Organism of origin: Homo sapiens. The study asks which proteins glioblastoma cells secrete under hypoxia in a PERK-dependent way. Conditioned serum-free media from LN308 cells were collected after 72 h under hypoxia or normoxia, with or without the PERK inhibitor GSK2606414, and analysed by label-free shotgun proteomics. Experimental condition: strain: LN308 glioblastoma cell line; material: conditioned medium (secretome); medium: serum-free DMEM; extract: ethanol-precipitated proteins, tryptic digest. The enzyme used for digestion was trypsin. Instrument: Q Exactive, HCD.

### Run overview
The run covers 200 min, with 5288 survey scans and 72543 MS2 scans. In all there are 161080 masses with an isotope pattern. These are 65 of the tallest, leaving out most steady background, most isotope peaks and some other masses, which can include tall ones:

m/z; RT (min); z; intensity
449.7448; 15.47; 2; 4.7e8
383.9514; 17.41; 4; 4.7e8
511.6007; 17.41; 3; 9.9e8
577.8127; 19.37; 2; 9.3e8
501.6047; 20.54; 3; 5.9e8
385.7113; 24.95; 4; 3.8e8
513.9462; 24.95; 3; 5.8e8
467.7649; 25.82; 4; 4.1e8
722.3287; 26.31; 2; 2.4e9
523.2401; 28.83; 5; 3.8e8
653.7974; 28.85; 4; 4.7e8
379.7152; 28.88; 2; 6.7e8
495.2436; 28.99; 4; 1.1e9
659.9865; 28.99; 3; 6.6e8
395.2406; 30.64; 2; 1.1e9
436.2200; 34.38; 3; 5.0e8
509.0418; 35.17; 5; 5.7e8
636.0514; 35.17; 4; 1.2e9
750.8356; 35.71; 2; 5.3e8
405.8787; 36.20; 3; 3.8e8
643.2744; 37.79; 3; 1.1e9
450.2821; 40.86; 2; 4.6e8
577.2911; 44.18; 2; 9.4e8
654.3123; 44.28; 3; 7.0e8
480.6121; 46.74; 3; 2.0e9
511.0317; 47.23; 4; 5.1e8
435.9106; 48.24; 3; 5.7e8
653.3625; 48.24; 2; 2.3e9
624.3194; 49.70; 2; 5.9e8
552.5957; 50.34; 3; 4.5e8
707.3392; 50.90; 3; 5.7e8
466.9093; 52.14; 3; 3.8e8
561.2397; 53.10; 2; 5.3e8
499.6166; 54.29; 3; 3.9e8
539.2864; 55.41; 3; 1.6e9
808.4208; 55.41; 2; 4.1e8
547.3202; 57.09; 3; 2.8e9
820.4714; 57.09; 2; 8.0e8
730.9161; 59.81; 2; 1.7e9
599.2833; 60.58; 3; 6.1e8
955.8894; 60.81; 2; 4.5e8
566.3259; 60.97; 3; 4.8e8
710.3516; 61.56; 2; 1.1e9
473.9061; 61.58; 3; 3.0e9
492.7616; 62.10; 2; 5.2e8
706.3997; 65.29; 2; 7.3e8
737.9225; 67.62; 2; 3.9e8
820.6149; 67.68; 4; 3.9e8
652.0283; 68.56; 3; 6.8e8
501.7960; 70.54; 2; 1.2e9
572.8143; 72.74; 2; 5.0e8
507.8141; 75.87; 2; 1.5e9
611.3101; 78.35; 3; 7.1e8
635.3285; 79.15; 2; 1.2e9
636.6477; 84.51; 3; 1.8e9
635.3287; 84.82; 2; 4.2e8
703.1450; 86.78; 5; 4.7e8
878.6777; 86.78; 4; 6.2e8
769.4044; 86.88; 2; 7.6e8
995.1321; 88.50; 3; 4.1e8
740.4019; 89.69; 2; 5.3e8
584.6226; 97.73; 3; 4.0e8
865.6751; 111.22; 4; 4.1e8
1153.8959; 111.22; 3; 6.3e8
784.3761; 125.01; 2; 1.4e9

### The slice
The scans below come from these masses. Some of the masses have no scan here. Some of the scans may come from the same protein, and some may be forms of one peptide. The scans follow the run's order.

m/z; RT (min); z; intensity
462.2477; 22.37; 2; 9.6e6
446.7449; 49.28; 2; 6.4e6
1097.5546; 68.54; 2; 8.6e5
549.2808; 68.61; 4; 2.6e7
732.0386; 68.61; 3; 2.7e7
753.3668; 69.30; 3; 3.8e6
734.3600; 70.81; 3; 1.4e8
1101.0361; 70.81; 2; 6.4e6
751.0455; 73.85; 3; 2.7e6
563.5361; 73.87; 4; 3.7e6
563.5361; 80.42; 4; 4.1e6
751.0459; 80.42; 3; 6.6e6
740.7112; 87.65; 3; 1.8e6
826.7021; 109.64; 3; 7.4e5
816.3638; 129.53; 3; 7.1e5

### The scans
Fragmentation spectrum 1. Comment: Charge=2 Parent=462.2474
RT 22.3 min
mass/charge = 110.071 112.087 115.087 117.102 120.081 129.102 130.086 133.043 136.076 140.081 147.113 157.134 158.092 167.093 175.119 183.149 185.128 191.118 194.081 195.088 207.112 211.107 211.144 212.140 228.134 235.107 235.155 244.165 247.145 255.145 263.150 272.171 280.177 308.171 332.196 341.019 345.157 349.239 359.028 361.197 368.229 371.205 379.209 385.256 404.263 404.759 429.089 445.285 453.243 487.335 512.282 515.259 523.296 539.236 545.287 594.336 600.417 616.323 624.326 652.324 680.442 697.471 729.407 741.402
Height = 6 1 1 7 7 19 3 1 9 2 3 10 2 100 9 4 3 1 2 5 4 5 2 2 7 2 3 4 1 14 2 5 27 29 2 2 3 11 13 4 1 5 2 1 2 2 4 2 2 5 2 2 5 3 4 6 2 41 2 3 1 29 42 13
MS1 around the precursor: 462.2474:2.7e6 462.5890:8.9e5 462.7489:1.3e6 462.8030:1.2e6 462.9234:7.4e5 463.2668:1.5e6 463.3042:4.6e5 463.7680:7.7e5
Hits:
1. H(+57.02)LAC(+57.02)LPR | tentative
2. (+57.02)-HLAC(+57.02)LPR | doubtful
The peaks do not settle the modification site.
Peak annotations, taking the likeliest candidate:
* 110.071 = imm. H
* 112.087 = imm. R-NH3
* 133.043 = imm. C(cam)
* 157.134 = int. LA-CO
* 158.092 = y1-NH3
* 167.093 = a1
* 175.119 = y1
* 183.149 = int. LP-CO
* 185.128 = int. LA
* 211.144 = int. LP
* 255.145 = y2-NH3
* 272.171 = y2
* 280.177 = a2
* 308.171 = b2
* 345.157 = int. LAC(+57.02)
* 361.197 = b3-H2O
* 368.229 = y3-NH3
* 379.209 = b3
* 385.256 = y3
* 453.243 = precursor-H2O^2
* 539.236 = b4
* 545.287 = y4
* 616.323 = y5
* 624.326 = a5
* 652.324 = b5
* 729.407 = y6

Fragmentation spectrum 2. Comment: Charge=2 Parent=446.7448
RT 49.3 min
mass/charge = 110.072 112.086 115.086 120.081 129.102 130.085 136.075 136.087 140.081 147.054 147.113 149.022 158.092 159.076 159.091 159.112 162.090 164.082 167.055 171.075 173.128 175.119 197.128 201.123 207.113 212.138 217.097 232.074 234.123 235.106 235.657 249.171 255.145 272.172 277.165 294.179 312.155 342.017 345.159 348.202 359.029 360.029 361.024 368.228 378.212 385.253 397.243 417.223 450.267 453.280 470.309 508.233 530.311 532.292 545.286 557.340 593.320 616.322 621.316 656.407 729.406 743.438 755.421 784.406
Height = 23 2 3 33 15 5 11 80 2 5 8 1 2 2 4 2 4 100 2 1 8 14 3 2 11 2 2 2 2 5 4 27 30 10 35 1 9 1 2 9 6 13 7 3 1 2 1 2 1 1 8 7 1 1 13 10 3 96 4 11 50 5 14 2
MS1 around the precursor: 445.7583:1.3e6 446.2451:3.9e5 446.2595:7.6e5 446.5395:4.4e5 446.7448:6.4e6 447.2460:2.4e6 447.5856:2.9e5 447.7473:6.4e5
Hits:
1. (+26.02)-HLAC(+57.02)LPR | fairly confident
Peak annotations:
* 110.072 = imm. H
* 112.086 = imm. R-NH3
* 136.087 = a1
* 158.092 = y1-NH3
* 164.082 = b1
* 175.119 = y1
* 232.074 = int. AC(+57.02)
* 249.171 = a2
* 255.145 = y2-NH3
* 272.172 = y2
* 277.165 = b2
* 345.159 = int. LAC(+57.02)
* 348.202 = b3
* 368.228 = y3-NH3
* 385.253 = y3
* 508.233 = b4
* 545.286 = y4
* 593.320 = a5
* 616.322 = y5
* 621.316 = b5
* 729.406 = y6

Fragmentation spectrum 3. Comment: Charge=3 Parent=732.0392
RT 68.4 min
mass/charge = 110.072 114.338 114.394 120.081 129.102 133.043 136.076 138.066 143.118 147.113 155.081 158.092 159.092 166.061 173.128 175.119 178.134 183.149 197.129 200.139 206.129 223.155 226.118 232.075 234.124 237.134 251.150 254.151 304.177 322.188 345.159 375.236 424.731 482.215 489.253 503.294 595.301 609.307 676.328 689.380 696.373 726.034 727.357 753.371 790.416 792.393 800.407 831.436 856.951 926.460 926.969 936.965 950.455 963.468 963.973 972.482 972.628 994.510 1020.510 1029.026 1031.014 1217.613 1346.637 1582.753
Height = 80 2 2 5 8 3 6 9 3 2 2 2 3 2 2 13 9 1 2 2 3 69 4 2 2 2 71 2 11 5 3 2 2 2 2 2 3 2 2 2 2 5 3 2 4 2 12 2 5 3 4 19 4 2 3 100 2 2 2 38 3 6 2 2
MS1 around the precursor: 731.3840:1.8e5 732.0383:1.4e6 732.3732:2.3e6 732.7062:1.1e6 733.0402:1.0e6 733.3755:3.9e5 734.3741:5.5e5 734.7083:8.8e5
Hits:
1. HLAC(+57.02)LPREPGLC(+57.02)TWQSLR | confident
Peak annotations:
* 110.072 = imm. H
* 133.043 = imm. C(cam)
* 155.081 = int. PG
* 158.092 = y1-NH3
* 159.092 = imm. W
* 175.119 = y1
* 223.155 = a2
* 232.075 = int. AC(+57.02)
* 251.150 = b2
* 304.177 = b3-H2O
* 322.188 = b3
* 345.159 = int. LAC(+57.02)
* 375.236 = y3
* 424.731 = b7^2
* 482.215 = b4
* 489.253 = b8^2
* 503.294 = y4
* 595.301 = b5
* 609.307 = y10^2
* 689.380 = y5
* 726.034 = precursor-H2O^3
* 753.371 = b13^2
* 790.416 = y6
* 800.407 = y13^2
* 831.436 = b7-NH3
* 856.951 = y14^2
* 936.965 = y15^2
* 950.455 = y7
* 963.468 = y16-H2O^2
* 963.973 = y16-NH3^2
* 972.482 = y16^2
* 1020.510 = y17-NH3^2
* 1029.026 = y17^2
* 1217.613 = y10

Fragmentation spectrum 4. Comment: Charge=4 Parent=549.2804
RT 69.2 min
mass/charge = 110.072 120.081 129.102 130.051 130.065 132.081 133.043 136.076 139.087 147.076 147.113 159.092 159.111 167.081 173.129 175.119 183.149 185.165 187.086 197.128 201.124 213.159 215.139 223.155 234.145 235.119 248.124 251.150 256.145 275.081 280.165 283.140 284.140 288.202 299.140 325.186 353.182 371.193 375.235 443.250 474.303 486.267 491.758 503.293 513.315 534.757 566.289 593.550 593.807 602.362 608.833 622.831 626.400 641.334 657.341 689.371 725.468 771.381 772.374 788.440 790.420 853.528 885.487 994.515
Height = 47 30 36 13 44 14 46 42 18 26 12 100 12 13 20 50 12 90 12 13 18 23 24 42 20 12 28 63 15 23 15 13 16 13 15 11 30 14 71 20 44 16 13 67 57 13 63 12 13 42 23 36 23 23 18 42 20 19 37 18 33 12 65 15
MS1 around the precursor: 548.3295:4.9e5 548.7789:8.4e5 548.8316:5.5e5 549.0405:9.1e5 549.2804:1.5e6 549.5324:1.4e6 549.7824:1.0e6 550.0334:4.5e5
Same neutral mass as scan 3, in a different charge state. Recurring here: scan 3's b2, y1, y3, y4, y5 and y6.
Hits:
1. HLAC(+57.02)LPREPGLC(+57.02)TWQSLR | confident
Peak annotations:
* 110.072 = imm. H
* 133.043 = imm. C(cam)
* 159.092 = imm. W
* 175.119 = y1
* 223.155 = a2
* 251.150 = b2
* 288.202 = y2
* 375.235 = y3
* 486.267 = y4-NH3
* 503.293 = y4
* 566.289 = b10^2
* 622.831 = b11^2
* 689.371 = y5
* 790.420 = y6

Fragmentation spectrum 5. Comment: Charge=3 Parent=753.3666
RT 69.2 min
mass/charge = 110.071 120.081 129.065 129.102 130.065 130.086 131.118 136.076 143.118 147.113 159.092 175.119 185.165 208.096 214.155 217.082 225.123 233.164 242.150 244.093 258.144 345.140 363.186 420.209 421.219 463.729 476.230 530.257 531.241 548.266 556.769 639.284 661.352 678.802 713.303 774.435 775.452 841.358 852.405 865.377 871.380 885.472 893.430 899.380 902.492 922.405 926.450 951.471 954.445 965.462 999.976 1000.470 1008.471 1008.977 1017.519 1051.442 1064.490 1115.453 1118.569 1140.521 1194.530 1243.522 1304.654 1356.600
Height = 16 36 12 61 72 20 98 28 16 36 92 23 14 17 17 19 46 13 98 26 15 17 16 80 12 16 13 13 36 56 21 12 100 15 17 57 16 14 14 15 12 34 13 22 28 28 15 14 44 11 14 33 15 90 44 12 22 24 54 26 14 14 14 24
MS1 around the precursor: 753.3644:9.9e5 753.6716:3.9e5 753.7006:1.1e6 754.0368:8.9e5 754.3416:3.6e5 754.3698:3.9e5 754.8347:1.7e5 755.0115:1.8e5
Hits:
1. LQSGTH(+57.02)C(+57.02)LWTDQLLQGSEK | leaning
Peak annotations:
* 110.071 = imm. H
* 129.102 = y1-H2O
* 130.086 = y1-NH3
* 147.113 = y1
* 159.092 = imm. W
* 214.155 = a2
* 217.082 = int. TD
* 225.123 = b2-NH3
* 242.150 = b2
* 244.093 = int. DQ
* 258.144 = y2-H2O
* 345.140 = int. TDQ
* 363.186 = y3
* 420.209 = y4
* 530.257 = y5-H2O
* 531.241 = y5-NH3
* 548.266 = y5
* 661.352 = y6
* 678.802 = b11^2
* 774.435 = y7
* 841.358 = b7
* 885.472 = y8-NH3
* 902.492 = y8
* 926.450 = a8
* 954.445 = b8
* 965.462 = y16^2
* 999.976 = y17-H2O^2
* 1000.470 = y17-NH3^2
* 1008.977 = y17^2
* 1017.519 = y9
* 1064.490 = y18-NH3^2
* 1118.569 = y10
* 1140.521 = b9
* 1304.654 = y11
* 1356.600 = b11

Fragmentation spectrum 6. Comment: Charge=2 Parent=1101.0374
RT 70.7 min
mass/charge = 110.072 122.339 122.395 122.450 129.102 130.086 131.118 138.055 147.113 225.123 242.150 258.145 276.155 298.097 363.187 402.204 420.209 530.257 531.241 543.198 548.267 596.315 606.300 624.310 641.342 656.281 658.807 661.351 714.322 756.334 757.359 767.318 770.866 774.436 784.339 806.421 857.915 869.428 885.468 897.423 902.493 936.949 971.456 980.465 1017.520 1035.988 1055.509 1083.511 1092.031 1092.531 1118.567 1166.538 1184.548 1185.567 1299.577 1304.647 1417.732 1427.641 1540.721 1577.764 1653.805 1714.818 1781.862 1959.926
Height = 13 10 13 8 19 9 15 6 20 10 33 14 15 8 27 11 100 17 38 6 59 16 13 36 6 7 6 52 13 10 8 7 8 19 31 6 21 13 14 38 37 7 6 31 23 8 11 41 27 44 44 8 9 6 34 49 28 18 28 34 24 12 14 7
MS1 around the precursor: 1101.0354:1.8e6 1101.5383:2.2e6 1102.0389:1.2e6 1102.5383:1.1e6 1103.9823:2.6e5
Hits:
1. LQSGTHC(+57.02)LWTDQLLQGSEK | confident
Peak annotations:
* 110.072 = imm. H
* 129.102 = y1-H2O
* 130.086 = y1-NH3
* 147.113 = y1
* 225.123 = b2-NH3
* 242.150 = b2
* 258.145 = y2-H2O
* 276.155 = y2
* 298.097 = int. HC(+57.02)
* 363.187 = y3
* 420.209 = y4
* 530.257 = y5-H2O
* 531.241 = y5-NH3
* 548.267 = y5
* 596.315 = a6
* 606.300 = b6-H2O
* 624.310 = b6
* 661.351 = y6
* 714.322 = b12^2
* 767.318 = b7-NH3
* 770.866 = b13^2
* 774.436 = y7
* 784.339 = b7
* 857.915 = y14^2
* 869.428 = a8
* 885.468 = y8-NH3
* 897.423 = b8
* 902.493 = y8
* 936.949 = y16^2
* 971.456 = y17-H2O^2
* 980.465 = y17^2
* 1017.520 = y9
* 1035.988 = y18-NH3^2
* 1055.509 = a9
* 1083.511 = b9
* 1092.031 = precursor-H2O^2
* 1092.531 = precursor-NH3^2
* 1118.567 = y10
* 1166.538 = b10-H2O
* 1184.548 = b10
* 1299.577 = b11
* 1304.647 = y11
* 1417.732 = y12
* 1427.641 = b12
* 1540.721 = b13
* 1577.764 = y13
* 1653.805 = b14
* 1714.818 = y14
* 1781.862 = b15
* 1959.926 = y17

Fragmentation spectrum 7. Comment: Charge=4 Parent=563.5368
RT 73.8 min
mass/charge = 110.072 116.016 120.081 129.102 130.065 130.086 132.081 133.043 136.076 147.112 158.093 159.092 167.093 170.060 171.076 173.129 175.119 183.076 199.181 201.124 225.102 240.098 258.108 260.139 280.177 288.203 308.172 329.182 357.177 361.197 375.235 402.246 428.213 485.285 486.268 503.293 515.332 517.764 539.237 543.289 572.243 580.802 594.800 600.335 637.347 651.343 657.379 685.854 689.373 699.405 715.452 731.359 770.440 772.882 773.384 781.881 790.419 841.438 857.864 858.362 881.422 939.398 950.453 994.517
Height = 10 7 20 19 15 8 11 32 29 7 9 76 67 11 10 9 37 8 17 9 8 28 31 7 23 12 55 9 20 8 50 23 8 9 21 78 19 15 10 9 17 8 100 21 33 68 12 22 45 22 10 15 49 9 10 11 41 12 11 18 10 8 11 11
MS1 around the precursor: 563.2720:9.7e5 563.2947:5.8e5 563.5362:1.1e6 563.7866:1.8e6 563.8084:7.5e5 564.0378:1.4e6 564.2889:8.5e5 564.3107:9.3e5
Hits:
1. (+57.02)-HLAC(+57.02)LPREPGLC(+57.02)TWQSLR | doubtful
2. H(+57.02)LAC(+57.02)LPREPGLC(+57.02)TWQSLR | doubtful
The peaks do not settle the modification site.
Peak annotations, taking the likeliest candidate:
* 110.072 = imm. H
* 133.043 = imm. C(cam)
* 158.093 = y1-NH3
* 159.092 = imm. W
* 167.093 = a1
* 173.129 = int. SL-CO
* 175.119 = y1
* 201.124 = int. SL
* 280.177 = a2
* 288.203 = y2
* 308.172 = b2
* 329.182 = int. QSL
* 361.197 = b3-H2O
* 375.235 = y3
* 485.285 = y4-H2O
* 486.268 = y4-NH3
* 503.293 = y4
* 517.764 = b8^2
* 539.237 = b4
* 594.800 = b10^2
* 651.343 = b11^2
* 689.373 = y5
* 731.359 = b12^2
* 772.882 = b13-H2O^2
* 773.384 = b13-H2O^2 M+1
* 781.881 = b13^2
* 790.419 = y6
* 950.453 = y7

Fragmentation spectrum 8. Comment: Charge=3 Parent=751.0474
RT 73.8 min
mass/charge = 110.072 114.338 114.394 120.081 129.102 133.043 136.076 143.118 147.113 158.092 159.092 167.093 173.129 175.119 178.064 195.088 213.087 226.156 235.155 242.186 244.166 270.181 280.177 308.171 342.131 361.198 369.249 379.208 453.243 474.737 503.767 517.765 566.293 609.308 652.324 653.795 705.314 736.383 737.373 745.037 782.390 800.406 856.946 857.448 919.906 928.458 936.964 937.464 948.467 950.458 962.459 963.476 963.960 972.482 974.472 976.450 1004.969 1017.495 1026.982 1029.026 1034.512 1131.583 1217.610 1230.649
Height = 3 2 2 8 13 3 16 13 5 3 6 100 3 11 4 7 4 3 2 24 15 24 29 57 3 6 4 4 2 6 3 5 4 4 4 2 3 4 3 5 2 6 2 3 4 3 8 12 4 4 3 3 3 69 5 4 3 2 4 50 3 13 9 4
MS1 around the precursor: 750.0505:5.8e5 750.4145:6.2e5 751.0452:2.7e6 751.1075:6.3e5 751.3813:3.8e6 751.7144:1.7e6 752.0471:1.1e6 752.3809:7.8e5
Against scan 3, the neutral mass is about 57.02 Da heavier. The peaks in common include scan 3's y7, y10, y10^2, y13^2, y14^2, y15^2, y16^2 and y17^2. Shifted by that mass, divided by the ion's charge: that scan's b2 to 308.171, b3 to 379.208, b5 to 652.324, b7^2 to 453.243, b8^2 to 517.765.
Hits:
1. H(+57.02)LAC(+57.02)LPREPGLC(+57.02)TWQSLR | leaning
2. (+57.02)-HLAC(+57.02)LPREPGLC(+57.02)TWQSLR | doubtful
The peaks do not settle the modification site.
Peak annotations, taking the likeliest candidate:
* 110.072 = imm. H
* 133.043 = imm. C(cam)
* 158.092 = y1-NH3
* 159.092 = imm. W
* 167.093 = a1
* 175.119 = y1
* 280.177 = a2
* 308.171 = b2
* 361.198 = b3-H2O
* 379.208 = b3
* 453.243 = b7^2
* 517.765 = b8^2
* 566.293 = b9^2
* 609.308 = y10^2
* 652.324 = b5
* 745.037 = precursor-H2O^3
* 800.406 = y13^2
* 856.946 = y14^2
* 857.448 = y14^2 M+1
* 928.458 = y15-NH3^2
* 936.964 = y15^2
* 937.464 = y15^2 M+1
* 950.458 = y7
* 963.476 = y16-H2O^2
* 963.960 = y16-NH3^2
* 972.482 = y16^2
* 1017.495 = b8-NH3
* 1029.026 = y17^2
* 1034.512 = b8
* 1217.610 = y10

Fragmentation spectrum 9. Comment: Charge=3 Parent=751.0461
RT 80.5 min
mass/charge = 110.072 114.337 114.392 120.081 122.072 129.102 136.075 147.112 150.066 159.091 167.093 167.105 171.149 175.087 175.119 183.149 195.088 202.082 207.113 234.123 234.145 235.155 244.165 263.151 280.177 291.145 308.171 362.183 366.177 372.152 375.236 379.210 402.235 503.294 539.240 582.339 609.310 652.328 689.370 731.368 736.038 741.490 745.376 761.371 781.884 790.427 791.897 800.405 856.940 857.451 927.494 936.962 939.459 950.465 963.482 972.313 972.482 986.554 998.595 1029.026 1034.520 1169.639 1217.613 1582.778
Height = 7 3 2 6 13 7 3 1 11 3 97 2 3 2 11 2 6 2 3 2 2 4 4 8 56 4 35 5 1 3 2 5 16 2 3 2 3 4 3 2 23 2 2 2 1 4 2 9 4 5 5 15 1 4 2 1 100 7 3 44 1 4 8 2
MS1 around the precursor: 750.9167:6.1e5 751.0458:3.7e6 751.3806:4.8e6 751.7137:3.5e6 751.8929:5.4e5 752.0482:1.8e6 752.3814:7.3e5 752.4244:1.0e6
Compared with scan 3, this peptide measures about 57.02 Da heavier. The peaks in common include scan 3's y7, y10, y10^2, y13^2, y14^2, y15^2, y16^2 and y17^2. Shifted by that mass, divided by the ion's charge: that scan's b2 to 308.171, b3 to 379.210, b4 to 539.240, b5 to 652.328, b13^2 to 781.884.
Hits:
1. H(+57.02)LAC(+57.02)LPREPGLC(+57.02)TWQSLR | leaning
2. (+57.02)-HLAC(+57.02)LPREPGLC(+57.02)TWQSLR | doubtful
The peaks do not settle the modification site.
Peak annotations, taking the likeliest candidate:
* 110.072 = imm. H
* 159.091 = imm. W
* 167.093 = a1
* 175.119 = y1
* 280.177 = a2
* 308.171 = b2
* 375.236 = y3
* 379.210 = b3
* 503.294 = y4
* 539.240 = b4
* 609.310 = y10^2
* 652.328 = b5
* 689.370 = y5
* 731.368 = b12^2
* 745.376 = precursor-NH3^3
* 781.884 = b13^2
* 790.427 = y6
* 791.897 = y13-NH3^2
* 800.405 = y13^2
* 856.940 = y14^2
* 936.962 = y15^2
* 950.465 = y7
* 963.482 = y16-H2O^2
* 972.482 = y16^2
* 1029.026 = y17^2
* 1034.520 = b8
* 1217.613 = y10
* 1582.778 = y13-NH3

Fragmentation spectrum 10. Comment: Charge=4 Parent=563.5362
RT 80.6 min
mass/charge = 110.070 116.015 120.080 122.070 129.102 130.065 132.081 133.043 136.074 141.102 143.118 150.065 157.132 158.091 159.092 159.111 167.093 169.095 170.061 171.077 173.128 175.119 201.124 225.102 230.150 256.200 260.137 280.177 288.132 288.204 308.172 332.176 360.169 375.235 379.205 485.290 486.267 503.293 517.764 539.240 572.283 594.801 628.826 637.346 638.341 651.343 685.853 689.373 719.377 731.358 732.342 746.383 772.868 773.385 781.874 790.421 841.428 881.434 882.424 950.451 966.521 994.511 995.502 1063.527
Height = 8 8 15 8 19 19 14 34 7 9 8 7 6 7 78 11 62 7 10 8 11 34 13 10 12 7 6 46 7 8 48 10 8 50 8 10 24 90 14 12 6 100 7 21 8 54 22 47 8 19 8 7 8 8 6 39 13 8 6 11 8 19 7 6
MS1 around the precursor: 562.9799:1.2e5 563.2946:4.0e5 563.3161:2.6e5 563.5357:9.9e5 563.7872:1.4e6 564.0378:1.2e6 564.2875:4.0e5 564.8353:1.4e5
Hits:
1. H(+57.02)LAC(+57.02)LPREPGLC(+57.02)TWQSLR | tentative
2. (+57.02)-HLAC(+57.02)LPREPGLC(+57.02)TWQSLR | doubtful
The peaks do not settle the modification site.
Peak annotations, taking the likeliest candidate:
* 110.070 = imm. H
* 133.043 = imm. C(cam)
* 158.091 = y1-NH3
* 159.092 = imm. W
* 167.093 = a1
* 173.128 = int. SL-CO
* 175.119 = y1
* 201.124 = int. SL
* 260.137 = int. TW-CO
* 280.177 = a2
* 288.132 = int. TW
* 288.204 = y2
* 308.172 = b2
* 375.235 = y3
* 379.205 = b3
* 486.267 = y4-NH3
* 503.293 = y4
* 517.764 = b8^2
* 539.240 = b4
* 594.801 = b10^2
* 651.343 = b11^2
* 689.373 = y5
* 731.358 = b12^2
* 790.421 = y6
* 950.451 = y7
* 1063.527 = y8

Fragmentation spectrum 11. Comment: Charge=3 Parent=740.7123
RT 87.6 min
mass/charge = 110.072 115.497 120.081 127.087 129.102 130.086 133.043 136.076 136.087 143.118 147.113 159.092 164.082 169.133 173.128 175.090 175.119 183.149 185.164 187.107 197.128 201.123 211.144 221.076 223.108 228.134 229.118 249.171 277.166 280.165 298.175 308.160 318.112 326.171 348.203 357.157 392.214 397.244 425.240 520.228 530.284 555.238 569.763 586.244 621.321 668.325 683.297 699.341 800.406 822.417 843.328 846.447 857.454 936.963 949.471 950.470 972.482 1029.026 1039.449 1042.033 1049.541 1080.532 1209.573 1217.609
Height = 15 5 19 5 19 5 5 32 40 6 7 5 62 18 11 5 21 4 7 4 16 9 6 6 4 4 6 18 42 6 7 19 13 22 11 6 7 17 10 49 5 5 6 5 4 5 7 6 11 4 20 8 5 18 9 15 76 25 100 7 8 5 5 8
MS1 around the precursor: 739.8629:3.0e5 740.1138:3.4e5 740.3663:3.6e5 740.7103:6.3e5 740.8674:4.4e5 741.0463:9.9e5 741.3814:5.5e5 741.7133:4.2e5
Hits:
1. (+26.02)-HLAC(+57.02)LPREPGLC(+57.02)TWQSLR | doubtful
Peak annotations:
* 110.072 = imm. H
* 133.043 = imm. C(cam)
* 136.087 = a1
* 159.092 = imm. W
* 164.082 = b1
* 173.128 = int. SL-CO
* 175.119 = y1
* 183.149 = int. LP-CO
* 201.123 = int. SL
* 211.144 = int. LP
* 249.171 = a2
* 277.166 = b2
* 348.203 = b3
* 621.321 = b5
* 800.406 = y13^2
* 936.963 = y15^2
* 972.482 = y16^2
* 1029.026 = y17^2
* 1217.609 = y10

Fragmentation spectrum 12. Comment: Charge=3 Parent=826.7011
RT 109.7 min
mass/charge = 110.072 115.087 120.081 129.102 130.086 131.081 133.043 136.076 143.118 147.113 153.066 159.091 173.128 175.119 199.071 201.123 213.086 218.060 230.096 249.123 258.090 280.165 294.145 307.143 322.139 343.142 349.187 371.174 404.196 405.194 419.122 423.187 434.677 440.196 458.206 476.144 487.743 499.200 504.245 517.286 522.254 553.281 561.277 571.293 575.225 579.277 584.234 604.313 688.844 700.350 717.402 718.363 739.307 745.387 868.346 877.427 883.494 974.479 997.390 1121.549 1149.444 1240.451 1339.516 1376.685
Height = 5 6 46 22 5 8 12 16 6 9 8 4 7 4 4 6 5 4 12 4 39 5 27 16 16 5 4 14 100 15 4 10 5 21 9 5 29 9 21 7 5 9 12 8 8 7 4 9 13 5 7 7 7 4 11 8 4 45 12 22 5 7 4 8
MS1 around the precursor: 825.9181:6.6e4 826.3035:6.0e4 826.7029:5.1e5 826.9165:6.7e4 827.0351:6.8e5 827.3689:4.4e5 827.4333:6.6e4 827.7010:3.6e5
Hits:
1. (+57.02)-TYTVGC(+57.02)EEC(+57.02)TVFPC(+57.02)LSIPC(+57.02)K | tentative
Peak annotations:
* 120.081 = imm. F
* 129.102 = y1-H2O
* 130.086 = y1-NH3
* 131.081 = a1
* 133.043 = imm. C(cam)
* 136.076 = imm. Y
* 147.113 = y1
* 173.128 = int. TV-CO
* 201.123 = int. TV
* 218.060 = int. GC(+57.02)
* 230.096 = int. PC(+57.02)-CO
* 258.090 = int. PC(+57.02)
* 294.145 = a2
* 307.143 = y2
* 322.139 = b2
* 371.174 = int. PC(+57.02)L
* 404.196 = y3
* 419.122 = int. C(+57.02)EE
* 423.187 = b3
* 458.206 = int. PC(+57.02)LS
* 476.144 = int. GC(+57.02)EE
* 487.743 = y8^2
* 504.245 = b4-H2O
* 522.254 = b4
* 561.277 = y9^2
* 571.293 = int. PC(+57.02)LSI
* 579.277 = b5
* 604.313 = y5
* 717.402 = y6
* 739.307 = b6
* 868.346 = b7
* 877.427 = y7
* 974.479 = y8
* 997.390 = b8
* 1121.549 = y9
* 1240.451 = b10-H2O

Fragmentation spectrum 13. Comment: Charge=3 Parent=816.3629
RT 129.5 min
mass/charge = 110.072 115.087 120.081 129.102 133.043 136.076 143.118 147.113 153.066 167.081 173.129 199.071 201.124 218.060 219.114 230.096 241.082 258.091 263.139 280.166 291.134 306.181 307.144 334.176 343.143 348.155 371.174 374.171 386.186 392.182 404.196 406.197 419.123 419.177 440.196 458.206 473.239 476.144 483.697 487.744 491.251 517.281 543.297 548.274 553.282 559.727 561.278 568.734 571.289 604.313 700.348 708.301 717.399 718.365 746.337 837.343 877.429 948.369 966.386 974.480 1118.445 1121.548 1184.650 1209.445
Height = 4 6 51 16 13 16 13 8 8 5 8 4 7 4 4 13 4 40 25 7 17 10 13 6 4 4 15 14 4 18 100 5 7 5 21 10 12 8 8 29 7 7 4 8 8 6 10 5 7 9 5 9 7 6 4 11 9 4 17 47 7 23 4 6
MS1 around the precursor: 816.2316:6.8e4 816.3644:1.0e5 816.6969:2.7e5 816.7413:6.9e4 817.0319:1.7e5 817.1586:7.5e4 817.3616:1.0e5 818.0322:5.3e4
Hits:
1. (+26.02)-TYTVGC(+57.02)EEC(+57.02)TVFPC(+57.02)LSIPC(+57.02)K | leaning
Peak annotations:
* 120.081 = imm. F
* 129.102 = y1-H2O
* 133.043 = imm. C(cam)
* 136.076 = imm. Y
* 147.113 = y1
* 173.129 = int. TV-CO
* 201.124 = int. TV
* 218.060 = int. GC(+57.02)
* 230.096 = int. PC(+57.02)-CO
* 258.091 = int. PC(+57.02)
* 263.139 = a2
* 291.134 = b2
* 307.144 = y2
* 371.174 = int. PC(+57.02)L
* 374.171 = b3-H2O
* 386.186 = y3-H2O
* 392.182 = b3
* 404.196 = y3
* 419.123 = int. C(+57.02)EE
* 458.206 = int. PC(+57.02)LS
* 473.239 = b4-H2O
* 476.144 = int. GC(+57.02)EE
* 487.744 = y8^2
* 491.251 = b4
* 517.281 = y4
* 548.274 = b5
* 561.278 = y9^2
* 571.289 = int. PC(+57.02)LSI
* 604.313 = y5
* 708.301 = b6
* 717.399 = y6
* 837.343 = b7
* 877.429 = y7
* 948.369 = b8-H2O
* 966.386 = b8
* 974.480 = y8
* 1121.548 = y9
* 1209.445 = b10-H2O

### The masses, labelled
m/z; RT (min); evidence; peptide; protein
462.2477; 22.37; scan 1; H(+57.02)LAC(+57.02)LPR (site uncertain); TIMP1
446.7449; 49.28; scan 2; (+26.02)-HLAC(+57.02)LPR; TIMP1
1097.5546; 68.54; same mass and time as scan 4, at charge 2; HLAC(+57.02)LPREPGLC(+57.02)TWQSLR; TIMP1
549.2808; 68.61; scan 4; HLAC(+57.02)LPREPGLC(+57.02)TWQSLR; TIMP1
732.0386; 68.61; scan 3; HLAC(+57.02)LPREPGLC(+57.02)TWQSLR; TIMP1
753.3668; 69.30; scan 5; LQSGTH(+57.02)C(+57.02)LWTDQLLQGSEK (uncertain); TIMP1, if the peptide is right
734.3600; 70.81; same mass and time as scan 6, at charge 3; LQSGTHC(+57.02)LWTDQLLQGSEK; TIMP1
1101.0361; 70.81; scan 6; LQSGTHC(+57.02)LWTDQLLQGSEK; TIMP1
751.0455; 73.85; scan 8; H(+57.02)LAC(+57.02)LPREPGLC(+57.02)TWQSLR (site uncertain); TIMP1
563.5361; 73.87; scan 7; (+57.02)-HLAC(+57.02)LPREPGLC(+57.02)TWQSLR (only a guess); TIMP1, if the peptide is right
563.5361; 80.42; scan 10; H(+57.02)LAC(+57.02)LPREPGLC(+57.02)TWQSLR (only a guess); TIMP1, if the peptide is right
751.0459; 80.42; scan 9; H(+57.02)LAC(+57.02)LPREPGLC(+57.02)TWQSLR (site uncertain); TIMP1
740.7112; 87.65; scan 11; (+26.02)-HLAC(+57.02)LPREPGLC(+57.02)TWQSLR (only a guess); TIMP1, if the peptide is right
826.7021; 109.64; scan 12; (+57.02)-TYTVGC(+57.02)EEC(+57.02)TVFPC(+57.02)LSIPC(+57.02)K (uncertain); TIMP1, if the peptide is right
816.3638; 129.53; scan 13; (+26.02)-TYTVGC(+57.02)EEC(+57.02)TVFPC(+57.02)LSIPC(+57.02)K (uncertain); TIMP1, if the peptide is right

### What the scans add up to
- Scans 1, 2, 3, 4, 6, 8 and 9: 3 peptides of Metalloproteinase inhibitor 1 (TIMP1, P01033). These scans cover residues 162-180 and 186-203 of its 207 residues. Scans 5, 7, 10, 11, 12 and 13 may belong here too.